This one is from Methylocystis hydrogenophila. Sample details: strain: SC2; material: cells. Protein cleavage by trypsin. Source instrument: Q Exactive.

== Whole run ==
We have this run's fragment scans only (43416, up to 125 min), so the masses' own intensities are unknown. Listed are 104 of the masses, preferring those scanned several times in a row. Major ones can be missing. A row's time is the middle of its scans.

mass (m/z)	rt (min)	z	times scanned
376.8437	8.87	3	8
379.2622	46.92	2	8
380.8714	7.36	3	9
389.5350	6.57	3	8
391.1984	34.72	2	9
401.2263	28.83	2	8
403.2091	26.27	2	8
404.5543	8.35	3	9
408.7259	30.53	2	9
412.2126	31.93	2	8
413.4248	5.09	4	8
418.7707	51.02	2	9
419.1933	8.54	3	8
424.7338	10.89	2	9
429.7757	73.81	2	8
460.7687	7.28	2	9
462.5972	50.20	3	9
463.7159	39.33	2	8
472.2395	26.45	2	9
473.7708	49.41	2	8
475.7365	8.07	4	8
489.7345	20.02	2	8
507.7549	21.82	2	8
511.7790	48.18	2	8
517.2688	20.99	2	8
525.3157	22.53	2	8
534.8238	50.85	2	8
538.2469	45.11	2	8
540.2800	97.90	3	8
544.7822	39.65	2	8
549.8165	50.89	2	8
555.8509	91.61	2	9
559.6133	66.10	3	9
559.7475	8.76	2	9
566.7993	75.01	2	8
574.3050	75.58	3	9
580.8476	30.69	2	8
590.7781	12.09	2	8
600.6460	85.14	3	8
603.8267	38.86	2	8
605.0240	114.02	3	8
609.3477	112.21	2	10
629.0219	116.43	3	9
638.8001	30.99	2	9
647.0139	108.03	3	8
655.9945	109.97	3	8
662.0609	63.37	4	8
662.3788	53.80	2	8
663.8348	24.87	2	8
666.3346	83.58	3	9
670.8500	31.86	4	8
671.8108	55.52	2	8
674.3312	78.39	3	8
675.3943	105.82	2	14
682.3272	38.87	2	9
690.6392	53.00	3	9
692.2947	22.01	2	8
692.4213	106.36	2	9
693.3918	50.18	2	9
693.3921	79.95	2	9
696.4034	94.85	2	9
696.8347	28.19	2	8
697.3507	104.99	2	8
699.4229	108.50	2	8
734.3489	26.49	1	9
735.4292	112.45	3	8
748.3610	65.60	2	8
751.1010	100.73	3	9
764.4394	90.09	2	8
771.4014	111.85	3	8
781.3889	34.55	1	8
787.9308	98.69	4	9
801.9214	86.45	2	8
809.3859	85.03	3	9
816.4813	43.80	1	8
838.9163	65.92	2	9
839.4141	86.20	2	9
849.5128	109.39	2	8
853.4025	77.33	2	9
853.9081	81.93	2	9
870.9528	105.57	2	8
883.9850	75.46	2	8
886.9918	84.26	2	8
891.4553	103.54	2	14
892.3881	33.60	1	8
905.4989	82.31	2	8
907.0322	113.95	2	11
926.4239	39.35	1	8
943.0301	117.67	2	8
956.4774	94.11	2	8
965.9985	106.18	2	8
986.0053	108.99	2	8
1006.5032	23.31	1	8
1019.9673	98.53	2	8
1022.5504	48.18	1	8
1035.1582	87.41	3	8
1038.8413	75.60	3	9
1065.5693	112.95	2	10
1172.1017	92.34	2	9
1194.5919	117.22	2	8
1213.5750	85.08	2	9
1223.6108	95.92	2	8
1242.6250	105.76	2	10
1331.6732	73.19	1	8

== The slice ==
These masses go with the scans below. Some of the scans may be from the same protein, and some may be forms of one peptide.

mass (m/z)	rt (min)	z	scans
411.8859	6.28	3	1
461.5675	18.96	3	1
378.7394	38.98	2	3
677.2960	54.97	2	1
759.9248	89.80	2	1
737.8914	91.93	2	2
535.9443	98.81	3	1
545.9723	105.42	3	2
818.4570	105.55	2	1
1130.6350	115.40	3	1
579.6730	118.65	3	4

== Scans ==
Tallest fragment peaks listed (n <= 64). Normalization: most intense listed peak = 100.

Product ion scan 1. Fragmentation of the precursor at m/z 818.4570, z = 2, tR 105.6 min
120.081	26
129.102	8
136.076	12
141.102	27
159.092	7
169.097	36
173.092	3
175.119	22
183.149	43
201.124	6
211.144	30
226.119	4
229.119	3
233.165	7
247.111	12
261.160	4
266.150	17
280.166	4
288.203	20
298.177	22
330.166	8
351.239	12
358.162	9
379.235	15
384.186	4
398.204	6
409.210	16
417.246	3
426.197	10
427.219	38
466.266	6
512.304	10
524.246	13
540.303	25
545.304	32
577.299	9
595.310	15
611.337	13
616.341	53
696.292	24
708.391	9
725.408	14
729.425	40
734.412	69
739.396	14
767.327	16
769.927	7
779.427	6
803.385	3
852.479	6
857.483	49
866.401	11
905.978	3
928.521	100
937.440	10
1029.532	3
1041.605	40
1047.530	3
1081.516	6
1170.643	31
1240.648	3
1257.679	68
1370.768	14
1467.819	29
Interpretation: PAPLSEIAQIAGAEIR
Assignment confidence: 0.99
Other possibilities: none close
From: UDP-3-O-acylglucosamine N-acyltransferase (lpxD, A0ABX6EEN5, Methylocystis rosea)
Assignments:
| m/z | ion |
|---|---|
| 141.102 | a2+ |
| 169.097 | b2+ |
| 175.119 | y1+ |
| 183.149 | int(PL-CO) |
| 201.124 | int(LS) |
| 211.144 | int(PL) |
| 266.150 | b3+ |
| 280.166 | int(PLS-H2O) |
| 288.203 | y2+ |
| 298.177 | int(PLS) |
| 330.166 | int(LSE) |
| 351.239 | a4+ |
| 379.235 | b4+ |
| 417.246 | y3+ |
| 427.219 | int(PLSE) |
| 466.266 | b5+ |
| 512.304 | y10-H2O++ |
| 540.303 | int(PLSEI) |
| 545.304 | y5+ |
| 577.299 | b6-H2O+ |
| 595.310 | b6+ |
| 611.337 | int(PLSEIA) |
| 616.341 | y6+ |
| 708.391 | b7+ |
| 725.408 | y14-H2O++ |
| 729.425 | y7+ |
| 734.412 | y14++ |
| 769.927 | y15++ |
| 779.427 | b8+ |
| 857.483 | y8+ |
| 928.521 | y9+ |
| 1041.605 | y10+ |
| 1170.643 | y11+ |
| 1240.648 | y12-NH3+ |
| 1257.679 | y12+ |
| 1370.768 | y13+ |
| 1467.819 | y14+ |

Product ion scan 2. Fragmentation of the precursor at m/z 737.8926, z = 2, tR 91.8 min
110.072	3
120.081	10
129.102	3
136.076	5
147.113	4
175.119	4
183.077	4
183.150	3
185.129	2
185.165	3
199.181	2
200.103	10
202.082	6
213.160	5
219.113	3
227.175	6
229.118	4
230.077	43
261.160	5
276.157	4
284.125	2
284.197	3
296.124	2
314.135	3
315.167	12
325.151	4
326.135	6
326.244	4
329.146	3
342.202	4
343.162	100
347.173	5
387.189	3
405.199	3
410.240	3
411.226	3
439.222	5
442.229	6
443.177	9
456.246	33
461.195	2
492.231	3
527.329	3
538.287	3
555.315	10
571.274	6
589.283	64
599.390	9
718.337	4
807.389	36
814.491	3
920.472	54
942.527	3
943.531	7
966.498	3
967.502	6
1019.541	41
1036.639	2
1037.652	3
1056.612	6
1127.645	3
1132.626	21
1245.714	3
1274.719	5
Interpretation: NDLLVIAFPSEEK
Assignment confidence: 0.99
Other possibilities: none close
From: DUF1269 domain-containing protein (EHO51_04960, A0A3G8M4A7, Methylocystis rosea)
Assignments:
| m/z | ion |
|---|---|
| 120.081 | immonium F |
| 129.102 | y1-H2O+ |
| 147.113 | y1+ |
| 185.129 | int(IA) |
| 185.165 | int(LV-CO) |
| 199.181 | int(LL-CO) |
| 202.082 | a2+ |
| 213.160 | int(LV) |
| 219.113 | int(AF) |
| 227.175 | int(LL) |
| 229.118 | int(DL) |
| 230.077 | b2+ |
| 276.157 | y2+ |
| 284.197 | int(VIA) |
| 296.124 | int(PSE-H2O) |
| 314.135 | int(PSE) |
| 315.167 | a3+ |
| 325.151 | b3-H2O+ |
| 326.135 | b3-NH3+ |
| 326.244 | int(LLV) |
| 342.202 | int(DLL) |
| 343.162 | b3+ |
| 387.189 | y3-H2O+ |
| 405.199 | y3+ |
| 439.222 | b4-NH3+ |
| 443.177 | int(PSEE) |
| 456.246 | b4+ |
| 492.231 | y4+ |
| 538.287 | b5-NH3+ |
| 555.315 | b5+ |
| 571.274 | y5-H2O+ |
| 589.283 | y5+ |
| 718.337 | y6-H2O+ |
| 807.389 | y7+ |
| 920.472 | y8+ |
| 1019.541 | y9+ |
| 1132.626 | y10+ |
| 1245.714 | y11+ |

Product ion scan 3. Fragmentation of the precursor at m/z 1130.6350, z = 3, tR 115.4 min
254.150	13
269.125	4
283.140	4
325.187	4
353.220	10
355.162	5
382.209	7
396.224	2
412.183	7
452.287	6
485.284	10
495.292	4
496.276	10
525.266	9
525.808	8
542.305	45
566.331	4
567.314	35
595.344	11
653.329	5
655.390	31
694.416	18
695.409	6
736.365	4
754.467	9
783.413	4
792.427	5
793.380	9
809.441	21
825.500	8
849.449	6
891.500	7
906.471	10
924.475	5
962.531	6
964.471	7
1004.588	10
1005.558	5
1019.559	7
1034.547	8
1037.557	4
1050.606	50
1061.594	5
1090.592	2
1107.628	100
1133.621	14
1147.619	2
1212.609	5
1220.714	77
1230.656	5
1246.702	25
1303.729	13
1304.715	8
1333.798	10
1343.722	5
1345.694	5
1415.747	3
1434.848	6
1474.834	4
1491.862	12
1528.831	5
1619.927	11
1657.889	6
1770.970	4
Interpretation: LEPGVVVDPGAVIGPGAEIGAGTIIGPQAVIGPNVR
Assignment confidence: 0.99
Other possibilities: none close
From: UDP-3-O-acylglucosamine N-acyltransferase (lpxD, A0ABX6EEN5, Methylocystis rosea)
Assignments:
| m/z | ion |
|---|---|
| 254.150 | int(PGV) |
| 269.125 | int(GPN) |
| 283.140 | int(GPQ) |
| 325.187 | int(PGAV) |
| 353.220 | int(PGVV) |
| 355.162 | int(PGAE) |
| 382.209 | int(IGPN) |
| 396.224 | int(IGPQ) |
| 452.287 | int(PGVVV) |
| 485.284 | y4+ |
| 495.292 | int(PGAVIG) |
| 496.276 | b5+ |
| 525.266 | int(PGAEIG) |
| 525.808 | y10++ |
| 542.305 | y5+ |
| 566.331 | int(PQAVIG) |
| 567.314 | int(PGVVVD) |
| 595.344 | b6+ |
| 655.390 | y6+ |
| 694.416 | b7+ |
| 754.467 | y7+ |
| 809.441 | b8+ |
| 825.500 | y8+ |
| 1034.547 | b11+ |
| 1050.606 | y10+ |
| 1090.592 | y11-NH3+ |
| 1107.628 | y11+ |
| 1133.621 | b12+ |
| 1220.714 | y12+ |
| 1246.702 | b13+ |
| 1303.729 | b14+ |
| 1333.798 | y13+ |
| 1434.848 | y14+ |
| 1474.834 | y15-NH3+ |
| 1491.862 | y15+ |
| 1528.831 | b17+ |
| 1619.927 | y17+ |
| 1657.889 | b18+ |
| 1770.970 | b19+ |

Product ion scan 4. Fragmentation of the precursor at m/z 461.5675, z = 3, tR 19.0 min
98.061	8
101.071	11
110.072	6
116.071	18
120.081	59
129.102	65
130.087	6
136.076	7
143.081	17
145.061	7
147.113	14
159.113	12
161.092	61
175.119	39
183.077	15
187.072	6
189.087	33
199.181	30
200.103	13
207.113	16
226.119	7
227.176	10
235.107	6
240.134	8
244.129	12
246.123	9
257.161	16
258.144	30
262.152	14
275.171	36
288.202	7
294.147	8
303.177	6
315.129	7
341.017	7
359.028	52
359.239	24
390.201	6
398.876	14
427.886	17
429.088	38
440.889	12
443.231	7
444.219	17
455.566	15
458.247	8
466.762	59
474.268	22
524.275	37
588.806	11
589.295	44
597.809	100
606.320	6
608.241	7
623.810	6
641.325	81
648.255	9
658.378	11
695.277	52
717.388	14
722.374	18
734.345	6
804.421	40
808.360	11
Interpretation: TSFDKSKDDAIR
Assignment confidence: 0.99
Other possibilities: none close
From: DUF1269 domain-containing protein (EHO51_04960, A0A3G8M4A7, Methylocystis rosea)
Assignments:
| m/z | ion |
|---|---|
| 120.081 | immonium F |
| 161.092 | a2+ |
| 175.119 | y1+ |
| 187.072 | int(DA) |
| 189.087 | b2+ |
| 207.113 | int(SF-CO) |
| 235.107 | int(SF) |
| 244.129 | int(DK) |
| 288.202 | y2+ |
| 359.239 | y3+ |
| 398.876 | y10+++ |
| 427.886 | y11+++ |
| 455.566 | parent-H2O+++ |
| 458.247 | y8-NH3++ |
| 466.762 | y8++ |
| 474.268 | y4+ |
| 524.275 | y9++ |
| 588.806 | y10-H2O++ |
| 589.295 | y5+ |
| 597.809 | y10++ |
| 641.325 | y11++ |
| 717.388 | y6+ |
| 804.421 | y7+ |

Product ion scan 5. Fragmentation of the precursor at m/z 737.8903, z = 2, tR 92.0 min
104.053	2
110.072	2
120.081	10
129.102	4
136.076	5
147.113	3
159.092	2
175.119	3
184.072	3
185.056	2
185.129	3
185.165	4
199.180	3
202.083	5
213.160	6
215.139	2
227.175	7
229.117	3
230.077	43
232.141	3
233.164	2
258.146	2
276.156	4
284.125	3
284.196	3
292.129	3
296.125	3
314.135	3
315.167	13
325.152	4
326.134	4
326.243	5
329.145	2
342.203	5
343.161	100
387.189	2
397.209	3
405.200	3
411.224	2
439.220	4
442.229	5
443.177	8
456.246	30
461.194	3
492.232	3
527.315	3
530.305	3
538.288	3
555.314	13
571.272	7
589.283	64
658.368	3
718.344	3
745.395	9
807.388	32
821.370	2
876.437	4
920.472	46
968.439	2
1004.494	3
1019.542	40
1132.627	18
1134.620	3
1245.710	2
The same precursor as scan 2 and at about the same time. The peaks in common include scan 2's y3+, y4+, y5+, y7+, y8+, y9+, y10+ and y11+.
Interpretation: NDLLVIAFPSEEK
Assignment confidence: 0.99
Other possibilities: none close
From: DUF1269 domain-containing protein (EHO51_04960, A0A3G8M4A7, Methylocystis rosea)
Assignments:
| m/z | ion |
|---|---|
| 120.081 | immonium F |
| 129.102 | y1-H2O+ |
| 147.113 | y1+ |
| 185.129 | int(IA) |
| 185.165 | int(LV-CO) |
| 199.180 | int(LL-CO) |
| 202.083 | a2+ |
| 213.160 | int(LV) |
| 227.175 | int(LL) |
| 229.117 | int(DL) |
| 230.077 | b2+ |
| 258.146 | y2-H2O+ |
| 276.156 | y2+ |
| 284.196 | int(VIA) |
| 296.125 | int(PSE-H2O) |
| 314.135 | int(PSE) |
| 315.167 | a3+ |
| 325.152 | b3-H2O+ |
| 326.134 | b3-NH3+ |
| 326.243 | int(LLV) |
| 342.203 | int(DLL) |
| 343.161 | b3+ |
| 387.189 | y3-H2O+ |
| 405.200 | y3+ |
| 439.220 | b4-NH3+ |
| 443.177 | int(PSEE) |
| 456.246 | b4+ |
| 492.232 | y4+ |
| 538.288 | b5-NH3+ |
| 555.314 | b5+ |
| 571.272 | y5-H2O+ |
| 589.283 | y5+ |
| 718.344 | y6-H2O+ |
| 807.388 | y7+ |
| 920.472 | y8+ |
| 1019.542 | y9+ |
| 1132.627 | y10+ |
| 1245.710 | y11+ |

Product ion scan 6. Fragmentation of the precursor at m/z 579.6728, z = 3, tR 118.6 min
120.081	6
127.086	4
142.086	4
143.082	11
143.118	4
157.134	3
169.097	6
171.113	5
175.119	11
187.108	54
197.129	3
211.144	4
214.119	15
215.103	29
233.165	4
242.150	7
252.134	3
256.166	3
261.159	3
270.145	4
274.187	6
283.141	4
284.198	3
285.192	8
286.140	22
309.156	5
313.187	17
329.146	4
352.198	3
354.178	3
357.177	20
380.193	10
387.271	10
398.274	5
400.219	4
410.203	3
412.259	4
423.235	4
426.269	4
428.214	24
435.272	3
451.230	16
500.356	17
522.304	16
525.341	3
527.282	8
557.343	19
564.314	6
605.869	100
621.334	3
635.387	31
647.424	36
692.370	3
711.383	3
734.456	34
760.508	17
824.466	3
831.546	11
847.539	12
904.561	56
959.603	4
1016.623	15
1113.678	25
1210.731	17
Interpretation: DVAAAVPPGGAALFLLVR
Assignment confidence: 0.99
Other possibilities: none close
From: DUF1269 domain-containing protein (EHO51_04960, A0A3G8M4A7, Methylocystis rosea)
Assignments:
| m/z | ion |
|---|---|
| 120.081 | immonium F |
| 143.082 | int(AA) |
| 143.118 | int(VA-CO) |
| 171.113 | int(VA) |
| 175.119 | y1+ |
| 187.108 | a2+ |
| 197.129 | int(VP) |
| 214.119 | int(AAA) |
| 215.103 | b2+ |
| 233.165 | int(LF-CO) |
| 242.150 | int(VAA) |
| 252.134 | int(PPG) |
| 256.166 | int(AAL) |
| 261.159 | int(LF) |
| 274.187 | y2+ |
| 283.141 | int(PGGA) |
| 286.140 | b3+ |
| 309.156 | int(PPGG) |
| 313.187 | int(VAAA) |
| 354.178 | int(PGGAA) |
| 357.177 | b4+ |
| 380.193 | int(PPGGA) |
| 387.271 | y3+ |
| 400.219 | a5+ |
| 410.203 | b5-H2O+ |
| 428.214 | b5+ |
| 451.230 | int(PPGGAA) |
| 500.356 | y4+ |
| 527.282 | b6+ |
| 557.343 | y11++ |
| 605.869 | y12++ |
| 647.424 | y5+ |
| 760.508 | y6+ |
| 831.546 | y7+ |
| 959.603 | y9+ |
| 1016.623 | y10+ |
| 1113.678 | y11+ |
| 1210.731 | y12+ |

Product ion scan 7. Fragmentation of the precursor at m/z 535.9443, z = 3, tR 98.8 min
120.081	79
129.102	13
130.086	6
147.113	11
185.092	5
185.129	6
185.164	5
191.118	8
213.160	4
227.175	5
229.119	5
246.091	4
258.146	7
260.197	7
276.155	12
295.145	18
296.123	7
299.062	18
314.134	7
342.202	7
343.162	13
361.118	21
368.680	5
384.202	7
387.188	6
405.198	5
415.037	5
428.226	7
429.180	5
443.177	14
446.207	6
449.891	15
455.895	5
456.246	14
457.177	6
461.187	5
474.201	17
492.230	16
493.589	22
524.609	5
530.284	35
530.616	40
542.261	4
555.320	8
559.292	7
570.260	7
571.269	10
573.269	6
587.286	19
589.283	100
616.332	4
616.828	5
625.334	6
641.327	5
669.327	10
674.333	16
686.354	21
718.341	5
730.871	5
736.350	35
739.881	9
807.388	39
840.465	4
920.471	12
Against scan 2, this peptide measures about 131.04 Da heavier. Shared peaks include that scan's y1+, y2+, y3+, y4+, y5+, y7+ and y8+. Moved by the same mass: scan 2's b2+ to 361.118 (b3+ here), b3+ to 474.201 (b4+ here), b4+ to 587.286 (b5+ here), b5+ to 686.354 (b6+ here).
Interpretation: MNDLLVIAFPSEEK
Assignment confidence: 0.99
Other possibilities: none close
From: DUF1269 domain-containing protein (EHO51_04960, A0A3G8M4A7, Methylocystis rosea)
Assignments:
| m/z | ion |
|---|---|
| 120.081 | immonium F |
| 129.102 | y1-H2O+ |
| 130.086 | y1-NH3+ |
| 147.113 | y1+ |
| 185.092 | int(PS) |
| 185.129 | int(IA) |
| 185.164 | int(LV-CO) |
| 213.160 | int(LV) |
| 227.175 | int(LL) |
| 229.119 | int(DL) |
| 246.091 | b2+ |
| 258.146 | y2-H2O+ |
| 276.155 | y2+ |
| 295.145 | y5++ |
| 296.123 | int(PSE-H2O) |
| 314.134 | int(PSE) |
| 342.202 | int(DLL) |
| 343.162 | int(NDL) |
| 361.118 | b3+ |
| 368.680 | y6++ |
| 387.188 | y3-H2O+ |
| 405.198 | y3+ |
| 443.177 | int(PSEE) |
| 446.207 | a4+ |
| 456.246 | int(NDLL) |
| 457.177 | b4-NH3+ |
| 474.201 | b4+ |
| 492.230 | y4+ |
| 559.292 | a5+ |
| 570.260 | b5-NH3+ |
| 571.269 | y5-H2O+ |
| 587.286 | b5+ |
| 589.283 | y5+ |
| 669.327 | b6-NH3+ |
| 686.354 | b6+ |
| 718.341 | y6-H2O+ |
| 736.350 | y6+ |
| 807.388 | y7+ |
| 920.471 | y8+ |

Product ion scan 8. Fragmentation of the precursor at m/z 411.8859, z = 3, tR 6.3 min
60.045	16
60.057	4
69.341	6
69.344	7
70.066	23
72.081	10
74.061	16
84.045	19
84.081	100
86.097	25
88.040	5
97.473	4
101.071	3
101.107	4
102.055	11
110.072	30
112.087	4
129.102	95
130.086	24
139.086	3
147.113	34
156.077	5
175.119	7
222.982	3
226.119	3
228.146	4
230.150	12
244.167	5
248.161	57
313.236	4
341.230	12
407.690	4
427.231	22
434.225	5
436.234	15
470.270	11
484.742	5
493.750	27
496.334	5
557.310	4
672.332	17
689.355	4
Interpretation: none found

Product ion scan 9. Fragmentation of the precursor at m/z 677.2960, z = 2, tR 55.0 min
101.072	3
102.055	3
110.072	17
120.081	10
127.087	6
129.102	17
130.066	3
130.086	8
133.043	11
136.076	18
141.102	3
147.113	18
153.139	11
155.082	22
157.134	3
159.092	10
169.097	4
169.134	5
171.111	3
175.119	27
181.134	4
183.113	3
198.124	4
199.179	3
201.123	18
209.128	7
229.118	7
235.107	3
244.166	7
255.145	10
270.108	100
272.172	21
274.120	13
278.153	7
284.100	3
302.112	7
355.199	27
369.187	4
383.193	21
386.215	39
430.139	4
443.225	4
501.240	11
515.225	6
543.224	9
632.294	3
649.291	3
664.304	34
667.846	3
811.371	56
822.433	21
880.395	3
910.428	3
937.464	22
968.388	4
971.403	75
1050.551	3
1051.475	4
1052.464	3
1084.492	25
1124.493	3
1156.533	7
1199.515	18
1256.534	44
Interpretation: PGDLC[+57.0215]FYDNPR
Assignment confidence: 0.99
Other possibilities: none close
From: UDP-3-O-acylglucosamine N-acyltransferase (lpxD, A0ABX6EEN5, Methylocystis rosea)
Assignments:
| m/z | ion |
|---|---|
| 120.081 | immonium F |
| 127.087 | a2+ |
| 133.043 | immonium C(cam) |
| 136.076 | immonium Y |
| 155.082 | b2+ |
| 175.119 | y1+ |
| 201.123 | int(DL-CO) |
| 229.118 | int(DL) |
| 255.145 | y2-NH3+ |
| 270.108 | b3+ |
| 272.172 | y2+ |
| 274.120 | int(LC[+57.0215]) |
| 355.199 | a4+ |
| 369.187 | y3-NH3+ |
| 383.193 | b4+ |
| 386.215 | y3+ |
| 501.240 | y4+ |
| 515.225 | a5+ |
| 543.224 | b5+ |
| 664.304 | y5+ |
| 811.371 | y6+ |
| 968.388 | b8+ |
| 971.403 | y7+ |
| 1084.492 | y8+ |
| 1199.515 | y9+ |
| 1256.534 | y10+ |

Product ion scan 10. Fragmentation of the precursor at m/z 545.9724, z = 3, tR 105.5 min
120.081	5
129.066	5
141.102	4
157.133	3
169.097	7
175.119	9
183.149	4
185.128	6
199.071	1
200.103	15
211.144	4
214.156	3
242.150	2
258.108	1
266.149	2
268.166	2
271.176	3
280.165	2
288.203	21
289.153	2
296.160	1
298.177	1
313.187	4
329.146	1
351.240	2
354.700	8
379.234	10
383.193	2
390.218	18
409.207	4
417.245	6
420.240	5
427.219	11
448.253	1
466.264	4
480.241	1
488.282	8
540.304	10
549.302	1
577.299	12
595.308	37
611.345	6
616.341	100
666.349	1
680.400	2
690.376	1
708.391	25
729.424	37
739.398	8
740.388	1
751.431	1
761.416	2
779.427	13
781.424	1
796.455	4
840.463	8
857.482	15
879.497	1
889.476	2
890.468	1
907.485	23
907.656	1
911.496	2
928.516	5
Same neutral mass as scan 1, in a different charge state and at about the same time. Shared peaks include that scan's b8+, y1+, y2+, y3+, y6+, y7+, y8+ and y9+.
Interpretation: PAPLSEIAQIAGAEIR
Assignment confidence: 0.99
Other possibilities: none close
From: UDP-3-O-acylglucosamine N-acyltransferase (lpxD, A0ABX6EEN5, Methylocystis rosea)
Assignments:
| m/z | ion |
|---|---|
| 129.066 | int(AG) |
| 141.102 | a2+ |
| 157.133 | int(IA-CO) |
| 169.097 | b2+ |
| 175.119 | y1+ |
| 183.149 | int(PL-CO) |
| 185.128 | int(IA) |
| 200.103 | int(AQ) |
| 211.144 | int(PL) |
| 214.156 | int(QI-CO) |
| 242.150 | int(QI) |
| 258.108 | int(GAE) |
| 266.149 | b3+ |
| 271.176 | y2-NH3+ |
| 280.165 | int(PLS-H2O) |
| 288.203 | y2+ |
| 298.177 | int(PLS) |
| 313.187 | int(IAQ) |
| 329.146 | int(AGAE) |
| 351.240 | a4+ |
| 379.234 | b4+ |
| 417.245 | y3+ |
| 420.240 | y8-H2O++ |
| 427.219 | int(PLSE) |
| 448.253 | b5-H2O+ |
| 466.264 | b5+ |
| 488.282 | y4+ |
| 540.304 | int(PLSEI) |
| 577.299 | b6-H2O+ |
| 595.308 | b6+ |
| 616.341 | y6+ |
| 680.400 | a7+ |
| 690.376 | b7-H2O+ |
| 708.391 | b7+ |
| 729.424 | y7+ |
| 751.431 | a8+ |
| 761.416 | b8-H2O+ |
| 779.427 | b8+ |
| 840.463 | y8-NH3+ |
| 857.482 | y8+ |
| 879.497 | a9+ |
| 889.476 | b9-H2O+ |
| 890.468 | b9-NH3+ |
| 907.485 | b9+ |
| 911.496 | y9-NH3+ |
| 928.516 | y9+ |

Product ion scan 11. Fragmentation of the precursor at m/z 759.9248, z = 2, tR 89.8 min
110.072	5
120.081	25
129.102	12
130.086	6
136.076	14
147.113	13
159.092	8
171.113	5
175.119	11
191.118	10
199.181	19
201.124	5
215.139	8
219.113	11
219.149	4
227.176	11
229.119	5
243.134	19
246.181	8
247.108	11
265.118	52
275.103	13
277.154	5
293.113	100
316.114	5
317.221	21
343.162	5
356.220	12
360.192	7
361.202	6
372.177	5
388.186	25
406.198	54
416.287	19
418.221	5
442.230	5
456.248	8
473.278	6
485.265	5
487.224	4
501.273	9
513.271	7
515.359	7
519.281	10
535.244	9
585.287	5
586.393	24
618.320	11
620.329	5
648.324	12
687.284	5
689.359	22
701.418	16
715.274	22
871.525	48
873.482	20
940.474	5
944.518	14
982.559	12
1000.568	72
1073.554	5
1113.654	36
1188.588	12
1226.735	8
Interpretation: EYLIELGDAVVAVK
Assignment confidence: 0.99
Other possibilities: none close
From: DUF1269 domain-containing protein (EHO51_04960, A0A3G8M4A7, Methylocystis rosea)
Assignments:
| m/z | ion |
|---|---|
| 129.102 | y1-H2O+ |
| 130.086 | y1-NH3+ |
| 136.076 | immonium Y |
| 147.113 | y1+ |
| 171.113 | int(LG) |
| 199.181 | int(LI-CO) |
| 215.139 | int(IE-CO) |
| 227.176 | int(LI) |
| 243.134 | int(IE) |
| 246.181 | y2+ |
| 265.118 | a2+ |
| 275.103 | b2-H2O+ |
| 277.154 | int(YL) |
| 293.113 | b2+ |
| 317.221 | y3+ |
| 343.162 | int(GDAV) |
| 356.220 | int(LIE) |
| 388.186 | b3-H2O+ |
| 406.198 | b3+ |
| 416.287 | y4+ |
| 501.273 | b4-H2O+ |
| 515.359 | y5+ |
| 519.281 | b4+ |
| 586.393 | y6+ |
| 620.329 | a5+ |
| 648.324 | b5+ |
| 701.418 | y7+ |
| 871.525 | y9+ |
| 982.559 | y10-H2O+ |
| 1000.568 | y10+ |
| 1113.654 | y11+ |
| 1226.735 | y12+ |

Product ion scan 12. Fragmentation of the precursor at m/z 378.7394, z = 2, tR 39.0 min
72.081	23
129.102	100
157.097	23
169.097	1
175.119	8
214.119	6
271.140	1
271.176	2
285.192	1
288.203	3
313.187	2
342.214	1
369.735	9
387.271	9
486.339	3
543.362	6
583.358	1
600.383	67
Interpretation: GVGGVVLR
Assignment confidence: 0.65
Other possibilities: GVGGVVIR 0.35
I/L variants: identical fragment masses.
From: DUF1269 domain-containing protein (EHO51_04960, A0A3G8M4A7, Methylocystis rosea)
Assignments for the first candidate:
| m/z | ion |
|---|---|
| 72.081 | immonium V |
| 129.102 | a2+ |
| 157.097 | b2+ |
| 175.119 | y1+ |
| 214.119 | b3+ |
| 271.140 | b4+ |
| 271.176 | y2-NH3+ |
| 288.203 | y2+ |
| 313.187 | int(VGGV) |
| 369.735 | parent-H2O++ |
| 387.271 | y3+ |
| 486.339 | y4+ |
| 543.362 | y5+ |
| 583.358 | y6-NH3+ |
| 600.383 | y6+ |

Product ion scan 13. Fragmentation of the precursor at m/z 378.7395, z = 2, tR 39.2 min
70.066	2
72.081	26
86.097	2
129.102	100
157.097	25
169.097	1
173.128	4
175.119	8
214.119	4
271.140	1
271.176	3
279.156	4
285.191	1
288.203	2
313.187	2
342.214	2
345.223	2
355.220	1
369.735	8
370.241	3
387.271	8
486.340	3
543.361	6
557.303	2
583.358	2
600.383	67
Interpretation: GVGGVVLR
Assignment confidence: 0.65
Other possibilities: GVGGVVIR 0.35
I/L variants: identical fragment masses.
From: DUF1269 domain-containing protein (EHO51_04960, A0A3G8M4A7, Methylocystis rosea)
Assignments for the first candidate:
| m/z | ion |
|---|---|
| 72.081 | immonium V |
| 86.097 | immonium L/I |
| 129.102 | a2+ |
| 157.097 | b2+ |
| 175.119 | y1+ |
| 214.119 | b3+ |
| 271.140 | b4+ |
| 271.176 | y2-NH3+ |
| 288.203 | y2+ |
| 313.187 | int(VGGV) |
| 369.735 | parent-H2O++ |
| 370.241 | y3-NH3+ |
| 387.271 | y3+ |
| 486.340 | y4+ |
| 543.361 | y5+ |
| 583.358 | y6-NH3+ |
| 600.383 | y6+ |

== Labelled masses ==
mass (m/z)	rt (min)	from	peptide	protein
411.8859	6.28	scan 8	not assigned	-
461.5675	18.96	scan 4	TSFDKSKDDAIR	DUF1269 domain-containing protein (A0A3G8M4A7)
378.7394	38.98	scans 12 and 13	GVGGVVLR (I or L uncertain)	DUF1269 domain-containing protein (A0A3G8M4A7)
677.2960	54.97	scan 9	PGDLC[+57.0215]FYDNPR	lpxD
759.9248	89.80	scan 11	EYLIELGDAVVAVK	DUF1269 domain-containing protein (A0A3G8M4A7)
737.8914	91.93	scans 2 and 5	NDLLVIAFPSEEK	DUF1269 domain-containing protein (A0A3G8M4A7)
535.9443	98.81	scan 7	MNDLLVIAFPSEEK	DUF1269 domain-containing protein (A0A3G8M4A7)
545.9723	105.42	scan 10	PAPLSEIAQIAGAEIR	lpxD
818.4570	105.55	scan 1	PAPLSEIAQIAGAEIR	lpxD
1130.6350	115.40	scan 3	LEPGVVVDPGAVIGPGAEIGAGTIIGPQAVIGPNVR	lpxD
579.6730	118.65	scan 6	DVAAAVPPGGAALFLLVR	DUF1269 domain-containing protein (A0A3G8M4A7)

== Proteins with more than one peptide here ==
- Scans 1, 3, 9 and 10: 3 peptides of UDP-3-O-acylglucosamine N-acyltransferase (lpxD, A0ABX6EEN5, Methylocystis rosea). These scans cover residues 12-27, 56-66 and 140-175 of its 356 residues.
- Scans 2, 4, 5, 6, 7, 11, 12 and 13: 6 peptides of DUF1269 domain-containing protein (EHO51_04960, A0A3G8M4A7, Methylocystis rosea). These scans cover residues 1-14, 28-41, 106-123 and 136-155 of its 165 residues.